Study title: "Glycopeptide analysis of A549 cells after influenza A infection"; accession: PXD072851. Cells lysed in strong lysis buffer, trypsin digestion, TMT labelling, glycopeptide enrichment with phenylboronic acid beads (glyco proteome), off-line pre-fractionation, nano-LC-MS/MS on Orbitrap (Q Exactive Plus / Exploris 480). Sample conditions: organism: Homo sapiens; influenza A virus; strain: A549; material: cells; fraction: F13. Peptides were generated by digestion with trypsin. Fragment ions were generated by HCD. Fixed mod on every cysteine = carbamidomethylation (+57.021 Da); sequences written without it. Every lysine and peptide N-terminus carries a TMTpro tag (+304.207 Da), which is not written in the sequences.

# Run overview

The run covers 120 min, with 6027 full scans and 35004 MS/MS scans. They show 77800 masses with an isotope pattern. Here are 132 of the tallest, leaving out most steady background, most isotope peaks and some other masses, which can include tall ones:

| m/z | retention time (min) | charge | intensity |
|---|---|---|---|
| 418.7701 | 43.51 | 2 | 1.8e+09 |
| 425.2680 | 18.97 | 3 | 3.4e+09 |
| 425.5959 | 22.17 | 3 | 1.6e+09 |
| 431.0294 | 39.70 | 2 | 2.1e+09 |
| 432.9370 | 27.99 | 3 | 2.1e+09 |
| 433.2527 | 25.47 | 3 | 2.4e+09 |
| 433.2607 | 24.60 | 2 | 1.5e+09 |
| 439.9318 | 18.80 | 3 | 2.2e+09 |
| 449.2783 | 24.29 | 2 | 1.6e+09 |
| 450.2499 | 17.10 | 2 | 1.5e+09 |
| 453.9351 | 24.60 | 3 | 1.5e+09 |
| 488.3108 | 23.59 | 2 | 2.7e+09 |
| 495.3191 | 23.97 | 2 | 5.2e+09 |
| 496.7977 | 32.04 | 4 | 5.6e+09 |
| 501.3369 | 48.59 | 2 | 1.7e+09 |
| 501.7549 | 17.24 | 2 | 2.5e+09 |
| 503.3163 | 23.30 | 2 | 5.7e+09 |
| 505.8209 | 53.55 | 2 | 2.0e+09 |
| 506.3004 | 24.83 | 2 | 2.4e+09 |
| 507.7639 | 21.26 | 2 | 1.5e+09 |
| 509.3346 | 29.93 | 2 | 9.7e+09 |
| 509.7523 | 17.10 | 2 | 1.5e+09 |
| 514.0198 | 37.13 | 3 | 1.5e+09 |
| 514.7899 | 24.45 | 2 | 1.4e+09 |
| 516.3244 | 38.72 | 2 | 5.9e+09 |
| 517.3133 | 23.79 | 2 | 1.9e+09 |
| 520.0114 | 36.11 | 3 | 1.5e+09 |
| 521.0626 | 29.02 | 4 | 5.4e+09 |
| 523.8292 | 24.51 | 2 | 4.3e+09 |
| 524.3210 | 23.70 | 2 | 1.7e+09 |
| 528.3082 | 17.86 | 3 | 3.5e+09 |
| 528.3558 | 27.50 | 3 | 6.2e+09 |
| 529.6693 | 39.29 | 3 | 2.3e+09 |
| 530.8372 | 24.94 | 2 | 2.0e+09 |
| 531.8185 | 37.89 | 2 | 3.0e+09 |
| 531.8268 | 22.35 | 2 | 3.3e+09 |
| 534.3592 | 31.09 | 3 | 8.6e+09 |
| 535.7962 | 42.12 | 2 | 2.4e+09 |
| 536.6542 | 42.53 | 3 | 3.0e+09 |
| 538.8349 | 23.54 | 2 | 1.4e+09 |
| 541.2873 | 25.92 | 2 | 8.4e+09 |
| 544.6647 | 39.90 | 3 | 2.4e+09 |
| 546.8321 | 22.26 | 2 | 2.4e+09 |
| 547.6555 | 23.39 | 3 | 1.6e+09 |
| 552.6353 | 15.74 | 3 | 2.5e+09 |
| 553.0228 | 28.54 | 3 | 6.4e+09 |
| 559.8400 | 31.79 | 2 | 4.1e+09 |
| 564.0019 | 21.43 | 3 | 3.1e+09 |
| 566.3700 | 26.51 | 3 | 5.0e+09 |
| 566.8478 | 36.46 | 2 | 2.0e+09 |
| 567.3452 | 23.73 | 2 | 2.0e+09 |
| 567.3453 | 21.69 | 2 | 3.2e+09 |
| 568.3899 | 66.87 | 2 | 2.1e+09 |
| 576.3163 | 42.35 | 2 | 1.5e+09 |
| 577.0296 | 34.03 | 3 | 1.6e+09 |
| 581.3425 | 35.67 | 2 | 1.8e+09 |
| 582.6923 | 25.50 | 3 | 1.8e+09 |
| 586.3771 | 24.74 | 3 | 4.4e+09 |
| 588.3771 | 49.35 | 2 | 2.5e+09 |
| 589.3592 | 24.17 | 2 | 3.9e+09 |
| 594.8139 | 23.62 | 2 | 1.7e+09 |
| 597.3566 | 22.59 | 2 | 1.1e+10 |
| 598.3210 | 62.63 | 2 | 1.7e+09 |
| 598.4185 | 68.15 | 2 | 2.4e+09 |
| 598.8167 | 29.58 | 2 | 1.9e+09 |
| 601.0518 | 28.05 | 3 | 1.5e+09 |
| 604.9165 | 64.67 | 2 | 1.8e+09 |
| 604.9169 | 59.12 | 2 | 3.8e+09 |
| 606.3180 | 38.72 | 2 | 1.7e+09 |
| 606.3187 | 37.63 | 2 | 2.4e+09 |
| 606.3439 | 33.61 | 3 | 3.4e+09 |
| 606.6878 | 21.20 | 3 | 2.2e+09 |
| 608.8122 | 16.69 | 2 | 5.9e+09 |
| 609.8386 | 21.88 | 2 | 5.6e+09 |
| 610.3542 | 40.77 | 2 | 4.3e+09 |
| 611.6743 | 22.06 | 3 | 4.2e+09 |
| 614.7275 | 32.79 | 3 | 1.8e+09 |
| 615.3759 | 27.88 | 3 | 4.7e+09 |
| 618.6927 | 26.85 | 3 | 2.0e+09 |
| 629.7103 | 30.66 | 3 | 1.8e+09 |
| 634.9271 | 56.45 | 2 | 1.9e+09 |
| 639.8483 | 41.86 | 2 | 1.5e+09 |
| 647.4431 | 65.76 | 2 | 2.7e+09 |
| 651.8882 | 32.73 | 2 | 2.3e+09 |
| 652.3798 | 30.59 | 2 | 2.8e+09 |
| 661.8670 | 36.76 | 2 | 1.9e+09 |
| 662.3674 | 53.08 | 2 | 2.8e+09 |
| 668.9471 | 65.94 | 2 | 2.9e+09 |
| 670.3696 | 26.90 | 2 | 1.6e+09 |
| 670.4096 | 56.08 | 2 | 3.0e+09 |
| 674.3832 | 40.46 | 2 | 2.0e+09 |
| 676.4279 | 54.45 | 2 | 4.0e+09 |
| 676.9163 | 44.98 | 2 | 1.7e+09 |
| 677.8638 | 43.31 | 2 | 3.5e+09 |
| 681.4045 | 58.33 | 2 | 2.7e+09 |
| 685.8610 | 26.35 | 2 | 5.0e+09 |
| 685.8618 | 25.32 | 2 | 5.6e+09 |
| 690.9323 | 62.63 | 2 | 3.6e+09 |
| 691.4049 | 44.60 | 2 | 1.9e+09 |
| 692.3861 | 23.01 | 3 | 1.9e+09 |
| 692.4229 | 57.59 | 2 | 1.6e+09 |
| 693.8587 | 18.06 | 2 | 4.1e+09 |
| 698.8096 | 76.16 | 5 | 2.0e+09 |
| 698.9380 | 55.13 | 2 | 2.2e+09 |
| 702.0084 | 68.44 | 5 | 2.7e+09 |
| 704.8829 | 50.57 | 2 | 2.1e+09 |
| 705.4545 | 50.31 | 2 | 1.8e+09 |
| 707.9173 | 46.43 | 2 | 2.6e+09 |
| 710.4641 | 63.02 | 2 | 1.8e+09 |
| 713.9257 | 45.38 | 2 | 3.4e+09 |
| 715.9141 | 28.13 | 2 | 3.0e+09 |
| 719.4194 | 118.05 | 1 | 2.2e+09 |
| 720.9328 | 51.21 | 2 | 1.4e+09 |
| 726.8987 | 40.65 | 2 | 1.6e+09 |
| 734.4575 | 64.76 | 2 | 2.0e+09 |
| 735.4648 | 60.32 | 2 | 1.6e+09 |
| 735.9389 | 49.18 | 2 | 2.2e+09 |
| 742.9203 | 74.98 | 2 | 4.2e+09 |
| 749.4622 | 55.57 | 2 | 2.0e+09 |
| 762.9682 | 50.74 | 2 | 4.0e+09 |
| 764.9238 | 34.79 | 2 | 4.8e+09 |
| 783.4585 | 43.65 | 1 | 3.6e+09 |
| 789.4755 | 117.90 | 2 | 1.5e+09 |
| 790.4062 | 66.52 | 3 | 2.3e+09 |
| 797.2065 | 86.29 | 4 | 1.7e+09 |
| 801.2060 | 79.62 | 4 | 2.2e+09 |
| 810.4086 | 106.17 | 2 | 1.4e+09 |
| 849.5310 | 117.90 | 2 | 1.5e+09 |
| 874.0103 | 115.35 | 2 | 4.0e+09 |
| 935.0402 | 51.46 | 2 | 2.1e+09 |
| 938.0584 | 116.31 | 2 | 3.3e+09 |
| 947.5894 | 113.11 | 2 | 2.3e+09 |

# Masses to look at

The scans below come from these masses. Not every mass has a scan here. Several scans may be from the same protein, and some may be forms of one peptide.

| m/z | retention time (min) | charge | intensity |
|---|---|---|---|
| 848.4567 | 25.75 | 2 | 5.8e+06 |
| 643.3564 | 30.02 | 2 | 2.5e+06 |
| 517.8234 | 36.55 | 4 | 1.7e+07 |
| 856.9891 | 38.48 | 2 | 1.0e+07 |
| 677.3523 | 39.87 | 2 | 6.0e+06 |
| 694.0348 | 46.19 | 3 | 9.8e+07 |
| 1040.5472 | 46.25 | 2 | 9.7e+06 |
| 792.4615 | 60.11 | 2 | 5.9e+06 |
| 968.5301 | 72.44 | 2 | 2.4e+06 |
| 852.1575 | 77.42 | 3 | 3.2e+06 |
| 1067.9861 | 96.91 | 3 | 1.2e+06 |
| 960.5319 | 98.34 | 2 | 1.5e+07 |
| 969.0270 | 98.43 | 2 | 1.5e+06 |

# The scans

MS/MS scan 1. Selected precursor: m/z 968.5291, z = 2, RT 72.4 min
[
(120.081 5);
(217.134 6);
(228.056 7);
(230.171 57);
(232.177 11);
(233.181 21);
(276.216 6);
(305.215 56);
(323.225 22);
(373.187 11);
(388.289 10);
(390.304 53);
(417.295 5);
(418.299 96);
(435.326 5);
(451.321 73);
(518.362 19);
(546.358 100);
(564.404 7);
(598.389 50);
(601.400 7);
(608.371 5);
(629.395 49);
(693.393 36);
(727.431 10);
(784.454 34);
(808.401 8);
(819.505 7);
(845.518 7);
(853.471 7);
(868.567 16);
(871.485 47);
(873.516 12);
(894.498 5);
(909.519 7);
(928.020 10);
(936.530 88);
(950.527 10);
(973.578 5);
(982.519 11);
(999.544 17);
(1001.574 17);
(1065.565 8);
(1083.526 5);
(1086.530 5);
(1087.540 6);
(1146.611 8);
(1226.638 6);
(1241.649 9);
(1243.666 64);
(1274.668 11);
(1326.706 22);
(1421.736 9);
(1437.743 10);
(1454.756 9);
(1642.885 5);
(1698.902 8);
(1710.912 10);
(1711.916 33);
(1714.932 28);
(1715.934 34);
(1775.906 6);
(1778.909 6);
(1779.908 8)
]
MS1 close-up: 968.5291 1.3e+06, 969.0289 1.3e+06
Assignments:
m/z 120.081: F immonium
m/z 305.215: tag ion
m/z 373.187: int(PFQ)
m/z 390.304: a1+
m/z 418.299: b1+
m/z 451.321: y1+
m/z 518.362: a2+
m/z 546.358: b2+
m/z 598.389: y2+
m/z 629.395: b3-CH4SO+
m/z 693.393: b3+
m/z 727.431: y3+
m/z 784.454: y4+
m/z 853.471: y5-H2O+
m/z 871.485: y5+
m/z 873.516: b5-CH4SO+
m/z 936.530: parent-CH4SO++
m/z 982.519: y6-NH3+
m/z 999.544: y6+
m/z 1001.574: b6-CH4SO+
m/z 1065.565: b6+
m/z 1146.611: y7+
m/z 1226.638: y8-NH3+
m/z 1243.666: y8+
m/z 1274.668: b9-CH4SO+
m/z 1326.706: y9-CH4SO+
m/z 1421.736: b10-CH4SO+
m/z 1454.756: y10-CH4SO+
Peptide: LQM[Oxidation]PFQSGEFK
Confidence: 99%
From: DNA-directed RNA polymerase, mitochondrial (POLRMT, O00411)

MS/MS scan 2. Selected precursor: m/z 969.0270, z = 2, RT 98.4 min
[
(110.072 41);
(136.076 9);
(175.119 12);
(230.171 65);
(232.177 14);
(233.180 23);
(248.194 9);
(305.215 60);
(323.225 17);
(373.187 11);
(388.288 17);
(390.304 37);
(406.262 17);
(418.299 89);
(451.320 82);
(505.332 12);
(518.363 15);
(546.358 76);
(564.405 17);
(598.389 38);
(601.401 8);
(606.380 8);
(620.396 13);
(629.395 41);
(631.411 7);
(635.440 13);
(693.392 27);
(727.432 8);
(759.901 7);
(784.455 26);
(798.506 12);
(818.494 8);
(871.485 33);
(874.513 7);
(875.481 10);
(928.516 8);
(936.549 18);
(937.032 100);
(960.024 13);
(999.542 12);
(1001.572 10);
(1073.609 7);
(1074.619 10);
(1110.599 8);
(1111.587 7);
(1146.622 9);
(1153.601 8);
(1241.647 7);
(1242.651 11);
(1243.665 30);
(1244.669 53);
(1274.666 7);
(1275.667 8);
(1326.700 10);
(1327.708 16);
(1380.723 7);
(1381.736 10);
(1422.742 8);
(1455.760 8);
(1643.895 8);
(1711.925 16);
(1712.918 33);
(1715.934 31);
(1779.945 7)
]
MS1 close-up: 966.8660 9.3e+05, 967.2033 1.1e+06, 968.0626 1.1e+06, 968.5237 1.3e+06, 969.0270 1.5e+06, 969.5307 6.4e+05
Assignments:
m/z 305.215: tag ion
m/z 373.187: int(PFQ)
m/z 390.304: a1+
m/z 418.299: b1+
m/z 451.320: y1+
m/z 518.363: a2+
m/z 546.358: b2+
m/z 598.389: y2+
m/z 629.395: b3-CH4SO+
m/z 693.392: b3+
m/z 727.432: y3+
m/z 784.455: y4+
m/z 871.485: y5+
m/z 960.024: parent-NH3++
m/z 999.542: y6+
m/z 1001.572: b6-CH4SO+
m/z 1146.622: y7+
m/z 1243.665: y8+
m/z 1244.669: y8+ iso1
m/z 1274.666: b9-CH4SO+
m/z 1275.667: b9-CH4SO+ iso1
m/z 1326.700: y9-CH4SO+
m/z 1327.708: y9-CH4SO+ iso1
Peptide: LQM[Oxidation]PFQSGEFK at M+1
Confidence: 99%
From: DNA-directed RNA polymerase, mitochondrial (POLRMT, O00411)

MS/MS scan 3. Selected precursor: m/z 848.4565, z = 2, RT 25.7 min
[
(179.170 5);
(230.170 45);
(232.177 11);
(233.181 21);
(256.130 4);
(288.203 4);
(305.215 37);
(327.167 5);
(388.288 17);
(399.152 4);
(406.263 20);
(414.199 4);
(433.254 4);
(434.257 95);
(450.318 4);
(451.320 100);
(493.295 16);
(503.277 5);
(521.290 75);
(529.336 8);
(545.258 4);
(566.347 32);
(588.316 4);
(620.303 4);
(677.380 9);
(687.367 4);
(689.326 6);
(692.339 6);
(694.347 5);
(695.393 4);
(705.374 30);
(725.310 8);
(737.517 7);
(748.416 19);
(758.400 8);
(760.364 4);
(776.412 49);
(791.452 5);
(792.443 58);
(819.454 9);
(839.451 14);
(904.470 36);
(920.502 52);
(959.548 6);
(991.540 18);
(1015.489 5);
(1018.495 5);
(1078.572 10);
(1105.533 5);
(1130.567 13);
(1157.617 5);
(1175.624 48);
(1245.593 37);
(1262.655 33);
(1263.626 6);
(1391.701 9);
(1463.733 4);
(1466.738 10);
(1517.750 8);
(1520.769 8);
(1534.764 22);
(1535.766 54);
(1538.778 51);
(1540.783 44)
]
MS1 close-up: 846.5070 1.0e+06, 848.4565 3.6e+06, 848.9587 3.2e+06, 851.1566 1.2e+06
Assignments:
m/z 256.130: int(PSA)
m/z 305.215: tag ion
m/z 327.167: int(PSAA)
m/z 399.152: int(GPED)
m/z 406.263: a1+
m/z 434.257: b1+
m/z 451.320: y1+
m/z 493.295: a2+
m/z 503.277: b2-H2O+
m/z 521.290: b2+
m/z 566.347: y2+
m/z 588.316: y9++
m/z 677.380: y3-H2O+
m/z 687.367: b4-H2O+
m/z 695.393: y3+
m/z 705.374: b4+
m/z 748.416: a5+
m/z 758.400: b5-H2O+
m/z 776.412: b5+
m/z 792.443: y4+
m/z 839.451: parent-H2O++
m/z 904.470: b7+
m/z 920.502: y6+
m/z 991.540: y7+
m/z 1078.572: y8+
m/z 1130.567: b9+
m/z 1157.617: y9-H2O+
m/z 1175.624: y9+
m/z 1245.593: b10+
m/z 1262.655: y10+
Peptide: ESPSAAGPEDK
Confidence: 99%
From: MAP7 domain-containing protein 1 (MAP7D1, Q3KQU3)

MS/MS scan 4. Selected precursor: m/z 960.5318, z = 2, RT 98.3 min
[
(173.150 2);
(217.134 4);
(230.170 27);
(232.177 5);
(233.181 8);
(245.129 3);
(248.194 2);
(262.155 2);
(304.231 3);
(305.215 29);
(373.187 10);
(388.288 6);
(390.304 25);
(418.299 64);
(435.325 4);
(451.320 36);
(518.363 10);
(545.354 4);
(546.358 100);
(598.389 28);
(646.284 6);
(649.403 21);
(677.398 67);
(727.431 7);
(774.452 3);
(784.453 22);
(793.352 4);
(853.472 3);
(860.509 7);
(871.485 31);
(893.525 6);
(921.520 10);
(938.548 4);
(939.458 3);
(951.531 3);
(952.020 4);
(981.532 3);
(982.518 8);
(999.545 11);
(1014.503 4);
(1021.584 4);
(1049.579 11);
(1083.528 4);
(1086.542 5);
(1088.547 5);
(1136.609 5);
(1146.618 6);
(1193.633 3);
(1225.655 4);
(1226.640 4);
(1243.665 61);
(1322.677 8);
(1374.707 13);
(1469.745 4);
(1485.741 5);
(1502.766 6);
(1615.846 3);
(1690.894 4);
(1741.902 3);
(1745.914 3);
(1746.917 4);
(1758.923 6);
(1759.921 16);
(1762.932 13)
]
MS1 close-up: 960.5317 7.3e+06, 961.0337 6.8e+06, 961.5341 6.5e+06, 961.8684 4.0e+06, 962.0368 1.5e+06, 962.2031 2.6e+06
Compared with scan 1, the neutral mass is about 15.99 Da lighter. The peaks in common include scan 1's y1+, y2+, y3+, y4+, y5+, y6+, y7+ and y8+. Moved by the same mass: scan 1's b3+ to 677.398, b6+ to 1049.579.
Assignments:
m/z 217.134: int(PF-CO)
m/z 245.129: int(PF)
m/z 305.215: tag ion
m/z 373.187: int(PFQ)
m/z 390.304: a1+
m/z 418.299: b1+
m/z 451.320: y1+
m/z 518.363: a2+
m/z 546.358: b2+
m/z 598.389: y2+
m/z 646.284: int(PFQSGE)
m/z 649.403: a3+
m/z 677.398: b3+
m/z 727.431: y3+
m/z 774.452: b4+
m/z 784.453: y4+
m/z 853.472: y5-H2O+
m/z 871.485: y5+
m/z 893.525: a5+
m/z 921.520: b5+
m/z 951.531: parent-H2O++
m/z 952.020: parent-NH3++
m/z 981.532: y6-H2O+
m/z 982.518: y6-NH3+
m/z 999.545: y6+
m/z 1021.584: a6+
m/z 1049.579: b6+
m/z 1136.609: b7+
m/z 1146.618: y7+
m/z 1193.633: b8+
m/z 1225.655: y8-H2O+
m/z 1226.640: y8-NH3+
m/z 1243.665: y8+
m/z 1322.677: b9+
m/z 1374.707: y9+
m/z 1469.745: b10+
m/z 1485.741: y10-NH3+
m/z 1502.766: y10+
Peptide: LQMPFQSGEFK
Confidence: 99%
From: DNA-directed RNA polymerase, mitochondrial (POLRMT, O00411)

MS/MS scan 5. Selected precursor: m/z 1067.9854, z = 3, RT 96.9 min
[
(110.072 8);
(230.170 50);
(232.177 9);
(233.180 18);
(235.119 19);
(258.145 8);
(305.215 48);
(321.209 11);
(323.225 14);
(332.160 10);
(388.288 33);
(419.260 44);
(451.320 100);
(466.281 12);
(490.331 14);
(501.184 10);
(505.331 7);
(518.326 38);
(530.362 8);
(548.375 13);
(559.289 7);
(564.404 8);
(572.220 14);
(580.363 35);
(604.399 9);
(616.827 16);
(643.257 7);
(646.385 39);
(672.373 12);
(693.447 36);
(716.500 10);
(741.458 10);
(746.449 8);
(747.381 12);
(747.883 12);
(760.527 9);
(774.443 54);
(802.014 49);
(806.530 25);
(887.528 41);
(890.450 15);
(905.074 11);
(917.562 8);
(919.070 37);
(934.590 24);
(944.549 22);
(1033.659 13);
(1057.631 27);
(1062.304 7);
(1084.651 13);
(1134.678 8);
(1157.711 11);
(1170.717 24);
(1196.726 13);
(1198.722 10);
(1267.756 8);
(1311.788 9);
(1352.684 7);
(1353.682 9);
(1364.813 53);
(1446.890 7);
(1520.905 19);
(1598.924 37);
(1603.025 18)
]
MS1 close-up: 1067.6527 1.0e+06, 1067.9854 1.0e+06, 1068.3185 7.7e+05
Assignments:
m/z 110.072: H immonium
m/z 235.119: int(PH)
m/z 305.215: tag ion
m/z 332.160: int(PAY)
m/z 419.260: b1+
m/z 451.320: y1+
m/z 490.331: a2+
m/z 518.326: b2+
m/z 530.362: int(KP)
m/z 559.289: int(PAYVQ)
m/z 580.363: y2+
m/z 646.385: b3+
m/z 672.373: int(PAYVQL)
m/z 693.447: y3+
m/z 716.500: int(GILK)
m/z 746.449: a4+
m/z 774.443: b4+
m/z 802.014: b9++
m/z 806.530: y4+
m/z 887.528: b5+
m/z 917.562: y5-NH3+
m/z 919.070: b11++
m/z 934.590: y5+
m/z 944.549: b6+
m/z 1033.659: y6+
m/z 1057.631: b7+
m/z 1084.651: b14++
m/z 1157.711: y15++
m/z 1170.717: b8+
m/z 1196.726: y7+
m/z 1267.756: y8+
m/z 1364.813: y9+
m/z 1598.924: y11+
m/z 1603.025: b9+
Peptide: NVQQIGILKPHPAYVQLLEK at M+1
Confidence: 99%
From: DNA-directed RNA polymerase, mitochondrial (POLRMT, O00411)

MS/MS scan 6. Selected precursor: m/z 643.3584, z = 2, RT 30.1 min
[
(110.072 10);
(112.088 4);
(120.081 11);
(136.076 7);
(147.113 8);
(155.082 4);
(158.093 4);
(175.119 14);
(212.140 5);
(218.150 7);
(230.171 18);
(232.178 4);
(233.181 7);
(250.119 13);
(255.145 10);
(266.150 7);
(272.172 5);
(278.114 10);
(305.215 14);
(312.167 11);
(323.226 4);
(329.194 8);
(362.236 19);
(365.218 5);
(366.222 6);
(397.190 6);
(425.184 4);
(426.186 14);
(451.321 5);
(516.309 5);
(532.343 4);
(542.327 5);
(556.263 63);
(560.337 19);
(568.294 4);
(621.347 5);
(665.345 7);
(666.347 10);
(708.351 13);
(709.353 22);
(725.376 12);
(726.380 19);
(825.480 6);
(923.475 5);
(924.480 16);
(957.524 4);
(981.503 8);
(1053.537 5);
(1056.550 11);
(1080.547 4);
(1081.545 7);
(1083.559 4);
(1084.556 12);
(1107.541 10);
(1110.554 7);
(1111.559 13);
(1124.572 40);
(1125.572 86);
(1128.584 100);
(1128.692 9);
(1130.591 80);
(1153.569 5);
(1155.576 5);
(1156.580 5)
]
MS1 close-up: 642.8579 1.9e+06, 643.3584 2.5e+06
Assignments:
m/z 112.088: R-NH3 immonium
m/z 158.093: y1-NH3+
m/z 175.119: y1+
m/z 255.145: y2-NH3+
m/z 272.172: y2+
m/z 305.215: tag ion
m/z 312.167: y3-NH3+
m/z 329.194: y3+
m/z 362.236: b1+
m/z 532.343: a3+
m/z 542.327: b3-H2O+
m/z 560.337: b3+
m/z 708.351: y7-NH3+
m/z 709.353: y7-NH3+ iso1
m/z 725.376: y7+
m/z 726.380: y7+ iso1
m/z 825.480: b6+
m/z 923.475: y9+
m/z 924.480: y9+ iso1
Peptide: GPTPPAMGPR at M+1
Confidence: 99%
From: MAP7 domain-containing protein 1 (MAP7D1, Q3KQU3)

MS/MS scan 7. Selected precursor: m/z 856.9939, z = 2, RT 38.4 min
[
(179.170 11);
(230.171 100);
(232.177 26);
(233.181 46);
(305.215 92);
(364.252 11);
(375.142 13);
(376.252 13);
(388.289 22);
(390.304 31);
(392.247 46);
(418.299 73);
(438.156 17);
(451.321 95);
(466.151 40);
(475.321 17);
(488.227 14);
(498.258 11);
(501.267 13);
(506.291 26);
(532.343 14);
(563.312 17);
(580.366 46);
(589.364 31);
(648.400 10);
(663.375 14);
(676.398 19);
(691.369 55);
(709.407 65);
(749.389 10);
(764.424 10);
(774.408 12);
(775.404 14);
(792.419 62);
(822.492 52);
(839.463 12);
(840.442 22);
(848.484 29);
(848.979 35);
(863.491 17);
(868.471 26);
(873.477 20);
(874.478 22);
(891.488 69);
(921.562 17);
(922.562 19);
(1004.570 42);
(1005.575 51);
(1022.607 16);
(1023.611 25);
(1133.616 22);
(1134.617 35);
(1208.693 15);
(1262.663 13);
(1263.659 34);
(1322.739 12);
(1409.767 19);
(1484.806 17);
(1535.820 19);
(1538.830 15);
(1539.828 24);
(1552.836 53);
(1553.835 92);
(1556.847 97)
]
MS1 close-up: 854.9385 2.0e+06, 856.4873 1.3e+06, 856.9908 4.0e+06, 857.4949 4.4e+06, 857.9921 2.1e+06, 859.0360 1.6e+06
Assignments:
m/z 305.215: tag ion
m/z 364.252: a1+
m/z 392.247: b1+
m/z 451.321: y1+
m/z 506.291: b2+
m/z 563.312: b3+
m/z 580.366: y2+
m/z 663.375: a4+
m/z 691.369: b4+
m/z 709.407: y3+
m/z 764.424: a5+
m/z 774.408: b5-H2O+
m/z 792.419: b5+
m/z 822.492: y4+
m/z 848.484: parent-NH3++
m/z 848.979: parent-NH3++ iso1
m/z 863.491: a6+
m/z 873.477: b6-H2O+
m/z 874.478: b6-H2O+ iso1
m/z 891.488: b6+
m/z 921.562: y5+
m/z 922.562: y5+ iso1
m/z 1004.570: b7+
m/z 1005.575: y6-NH3+
m/z 1022.607: y6+
m/z 1133.616: b8+
m/z 1262.663: b9+
Peptide: SNGQTVIEEK
Confidence: 90%
From: Isoform 1 of Rho guanine nucleotide exchange factor 7 (ARHGEF7, Q14155-1) (or a close relative)

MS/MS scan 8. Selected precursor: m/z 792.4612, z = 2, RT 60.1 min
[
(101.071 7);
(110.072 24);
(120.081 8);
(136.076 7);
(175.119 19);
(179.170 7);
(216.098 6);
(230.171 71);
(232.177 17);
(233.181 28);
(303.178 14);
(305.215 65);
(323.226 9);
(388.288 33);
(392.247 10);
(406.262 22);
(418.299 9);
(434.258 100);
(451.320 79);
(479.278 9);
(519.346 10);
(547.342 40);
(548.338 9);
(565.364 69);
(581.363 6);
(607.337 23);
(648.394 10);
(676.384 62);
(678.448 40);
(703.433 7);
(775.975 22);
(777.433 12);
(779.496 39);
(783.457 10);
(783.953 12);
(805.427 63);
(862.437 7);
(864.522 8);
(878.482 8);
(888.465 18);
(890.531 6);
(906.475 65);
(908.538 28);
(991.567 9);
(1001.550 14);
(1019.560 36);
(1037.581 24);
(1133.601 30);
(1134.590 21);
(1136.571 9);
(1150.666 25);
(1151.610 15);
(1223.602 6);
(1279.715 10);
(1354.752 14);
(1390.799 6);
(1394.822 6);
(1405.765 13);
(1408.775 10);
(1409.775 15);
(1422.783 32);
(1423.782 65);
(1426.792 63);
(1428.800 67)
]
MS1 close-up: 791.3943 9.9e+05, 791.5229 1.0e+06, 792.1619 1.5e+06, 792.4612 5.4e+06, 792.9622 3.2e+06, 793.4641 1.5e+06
Assignments:
m/z 305.215: tag ion
m/z 406.262: a1+
m/z 434.258: b1+
m/z 451.320: y1+
m/z 519.346: a2+
m/z 547.342: b2+
m/z 548.338: y2-NH3+
m/z 565.364: y2+
m/z 648.394: a3+
m/z 676.384: b3+
m/z 678.448: y3+
m/z 777.433: a4+
m/z 779.496: y4+
m/z 783.457: parent-H2O++
m/z 783.953: parent-NH3++
m/z 805.427: b4+
m/z 878.482: a5+
m/z 888.465: b5-H2O+
m/z 890.531: y5-H2O+
m/z 906.475: b5+
m/z 908.538: y5+
m/z 991.567: a6+
m/z 1001.550: b6-H2O+
m/z 1019.560: b6+
m/z 1037.581: y6+
m/z 1133.601: b7+
m/z 1150.666: y7+
Peptide: ELEETLNK
Confidence: 99%
From: CLIP-associating protein 2 (CLASP2, O75122)

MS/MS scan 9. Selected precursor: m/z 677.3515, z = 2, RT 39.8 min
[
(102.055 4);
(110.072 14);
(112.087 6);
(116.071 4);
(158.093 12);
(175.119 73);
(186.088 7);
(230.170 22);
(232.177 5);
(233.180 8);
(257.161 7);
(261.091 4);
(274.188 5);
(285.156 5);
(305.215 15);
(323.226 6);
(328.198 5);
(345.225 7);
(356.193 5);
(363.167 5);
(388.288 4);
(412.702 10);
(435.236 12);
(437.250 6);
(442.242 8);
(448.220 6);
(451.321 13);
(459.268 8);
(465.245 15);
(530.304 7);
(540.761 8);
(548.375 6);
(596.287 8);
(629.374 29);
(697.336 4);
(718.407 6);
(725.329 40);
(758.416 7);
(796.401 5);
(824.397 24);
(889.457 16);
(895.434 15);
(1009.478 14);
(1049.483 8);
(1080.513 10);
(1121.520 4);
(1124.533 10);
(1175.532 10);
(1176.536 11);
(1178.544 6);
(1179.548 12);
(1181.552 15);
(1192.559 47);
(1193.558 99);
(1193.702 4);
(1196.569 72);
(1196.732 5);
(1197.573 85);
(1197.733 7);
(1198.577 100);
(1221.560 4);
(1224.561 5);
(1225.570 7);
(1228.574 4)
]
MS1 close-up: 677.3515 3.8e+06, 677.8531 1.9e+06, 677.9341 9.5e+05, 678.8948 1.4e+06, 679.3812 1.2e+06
Assignments:
m/z 102.055: E immonium
m/z 112.087: R-NH3 immonium
m/z 158.093: y1-NH3+
m/z 175.119: y1+
m/z 257.161: y2-NH3+
m/z 274.188: y2+
m/z 285.156: int(VAN)
m/z 305.215: tag ion
m/z 328.198: y3-NH3+
m/z 345.225: y3+
m/z 356.193: int(VANA)
m/z 437.250: a1+
m/z 442.242: y4-NH3+
m/z 459.268: y4+
m/z 465.245: b1+
m/z 530.304: y5+
m/z 596.287: b2+
m/z 629.374: y6+
m/z 697.336: a3+
m/z 725.329: b3+
m/z 758.416: y7+
m/z 796.401: a4+
m/z 824.397: b4+
m/z 889.457: y8+
m/z 895.434: b5+
m/z 1009.478: b6+
m/z 1080.513: b7+
Peptide: CMEVANAVR
Confidence: 99%
From: DNA-directed RNA polymerase, mitochondrial (POLRMT, O00411)

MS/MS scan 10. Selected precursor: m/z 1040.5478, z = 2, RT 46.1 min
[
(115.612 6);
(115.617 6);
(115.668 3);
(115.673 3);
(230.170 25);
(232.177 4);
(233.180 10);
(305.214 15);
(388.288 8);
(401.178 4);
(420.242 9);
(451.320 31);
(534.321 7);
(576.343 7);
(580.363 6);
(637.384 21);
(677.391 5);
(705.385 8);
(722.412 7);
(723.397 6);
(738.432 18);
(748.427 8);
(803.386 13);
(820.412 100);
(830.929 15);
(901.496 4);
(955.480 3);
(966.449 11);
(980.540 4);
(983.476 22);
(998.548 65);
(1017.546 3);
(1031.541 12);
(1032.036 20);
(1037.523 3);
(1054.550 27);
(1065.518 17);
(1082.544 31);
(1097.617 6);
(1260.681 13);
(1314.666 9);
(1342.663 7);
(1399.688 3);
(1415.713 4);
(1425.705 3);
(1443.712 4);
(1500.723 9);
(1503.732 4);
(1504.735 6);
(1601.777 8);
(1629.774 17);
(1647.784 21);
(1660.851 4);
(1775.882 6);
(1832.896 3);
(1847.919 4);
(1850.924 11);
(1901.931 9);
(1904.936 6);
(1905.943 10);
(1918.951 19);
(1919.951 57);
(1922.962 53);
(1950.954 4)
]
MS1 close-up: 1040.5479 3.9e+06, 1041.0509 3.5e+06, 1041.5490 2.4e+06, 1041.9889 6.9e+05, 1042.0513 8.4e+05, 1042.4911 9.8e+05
Assignments:
m/z 305.214: tag ion
m/z 401.178: int(RED)
m/z 420.242: b1+
m/z 451.320: y1+
m/z 576.343: b2+
m/z 580.363: y2+
m/z 637.384: y3+
m/z 677.391: a3+
m/z 705.385: b3+
m/z 738.432: y4+
m/z 803.386: b4-NH3+
m/z 820.412: b4+
m/z 830.929: y11++
m/z 901.496: y5+
m/z 955.480: a5+
m/z 966.449: b5-NH3+
m/z 980.540: y6-H2O+
m/z 983.476: b5+
m/z 998.548: y6+
m/z 1031.541: parent-H2O++
m/z 1032.036: parent-NH3++
m/z 1054.550: a6+
m/z 1065.518: b6-NH3+
m/z 1082.544: b6+
m/z 1097.617: y7+
m/z 1260.681: y8+
m/z 1314.666: a8+
m/z 1342.663: b8+
m/z 1415.713: a9+
m/z 1425.705: b9-H2O+
m/z 1443.712: b9+
m/z 1500.723: b10+
m/z 1601.777: a11+
m/z 1629.774: b11+
m/z 1660.851: y11+
Peptide: DREDYVPYTGEK
Confidence: 99%
From: Tropomodulin-3 (TMOD3, Q9NYL9)

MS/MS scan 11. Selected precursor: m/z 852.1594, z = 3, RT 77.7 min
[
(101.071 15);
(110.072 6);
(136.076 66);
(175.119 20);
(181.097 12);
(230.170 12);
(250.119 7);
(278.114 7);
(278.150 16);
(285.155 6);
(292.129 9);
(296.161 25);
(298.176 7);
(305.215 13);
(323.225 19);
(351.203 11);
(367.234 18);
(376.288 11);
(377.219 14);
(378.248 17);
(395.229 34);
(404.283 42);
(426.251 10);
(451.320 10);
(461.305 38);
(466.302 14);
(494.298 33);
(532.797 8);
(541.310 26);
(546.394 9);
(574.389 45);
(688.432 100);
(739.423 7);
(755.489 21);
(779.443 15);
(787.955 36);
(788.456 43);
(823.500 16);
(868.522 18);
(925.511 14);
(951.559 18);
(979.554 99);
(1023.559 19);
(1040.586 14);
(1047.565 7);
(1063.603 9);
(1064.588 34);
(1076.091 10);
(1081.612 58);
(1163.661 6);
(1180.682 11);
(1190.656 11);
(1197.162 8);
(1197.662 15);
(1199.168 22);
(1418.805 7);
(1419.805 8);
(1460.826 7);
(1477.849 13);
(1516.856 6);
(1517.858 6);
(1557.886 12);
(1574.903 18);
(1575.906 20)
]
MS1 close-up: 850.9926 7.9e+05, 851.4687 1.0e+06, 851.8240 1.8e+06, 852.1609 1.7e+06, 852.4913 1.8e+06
Assignments: nothing assigned
Peptide: no peptide assigned

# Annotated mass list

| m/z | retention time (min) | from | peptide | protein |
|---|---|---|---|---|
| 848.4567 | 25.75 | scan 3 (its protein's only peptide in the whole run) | ESPSAAGPEDK | MAP7D1 (rests on one peptide) |
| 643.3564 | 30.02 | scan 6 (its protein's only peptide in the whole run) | GPTPPAMGPR at M+1 | MAP7D1 (rests on one peptide) |
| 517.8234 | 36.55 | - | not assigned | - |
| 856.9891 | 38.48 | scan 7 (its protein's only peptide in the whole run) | SNGQTVIEEK | ARHGEF7 (or a close relative) (rests on one peptide) |
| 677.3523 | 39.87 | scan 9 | CMEVANAVR | POLRMT |
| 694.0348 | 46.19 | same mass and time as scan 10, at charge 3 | DREDYVPYTGEK | TMOD3 |
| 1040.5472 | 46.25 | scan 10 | DREDYVPYTGEK | TMOD3 |
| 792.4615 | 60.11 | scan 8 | ELEETLNK | CLASP2 |
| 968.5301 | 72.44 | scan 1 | LQM[Oxidation]PFQSGEFK | POLRMT |
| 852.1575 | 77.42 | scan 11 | not assigned | - |
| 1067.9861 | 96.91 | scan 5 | NVQQIGILKPHPAYVQLLEK at M+1 | POLRMT |
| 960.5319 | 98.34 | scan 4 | LQMPFQSGEFK | POLRMT |
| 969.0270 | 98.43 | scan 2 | LQM[Oxidation]PFQSGEFK at M+1 | POLRMT |

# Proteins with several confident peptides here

- Scans 1, 2, 4, 5 and 9: 3 peptides of DNA-directed RNA polymerase, mitochondrial (POLRMT, O00411). These scans cover residues 144-154, 614-633 and 898-906 of its 1230 residues.
- Scans 3 and 6: 2 peptides of MAP7 domain-containing protein 1 (MAP7D1, Q3KQU3). These scans cover residues 95-104 and 516-526 of its 841 residues.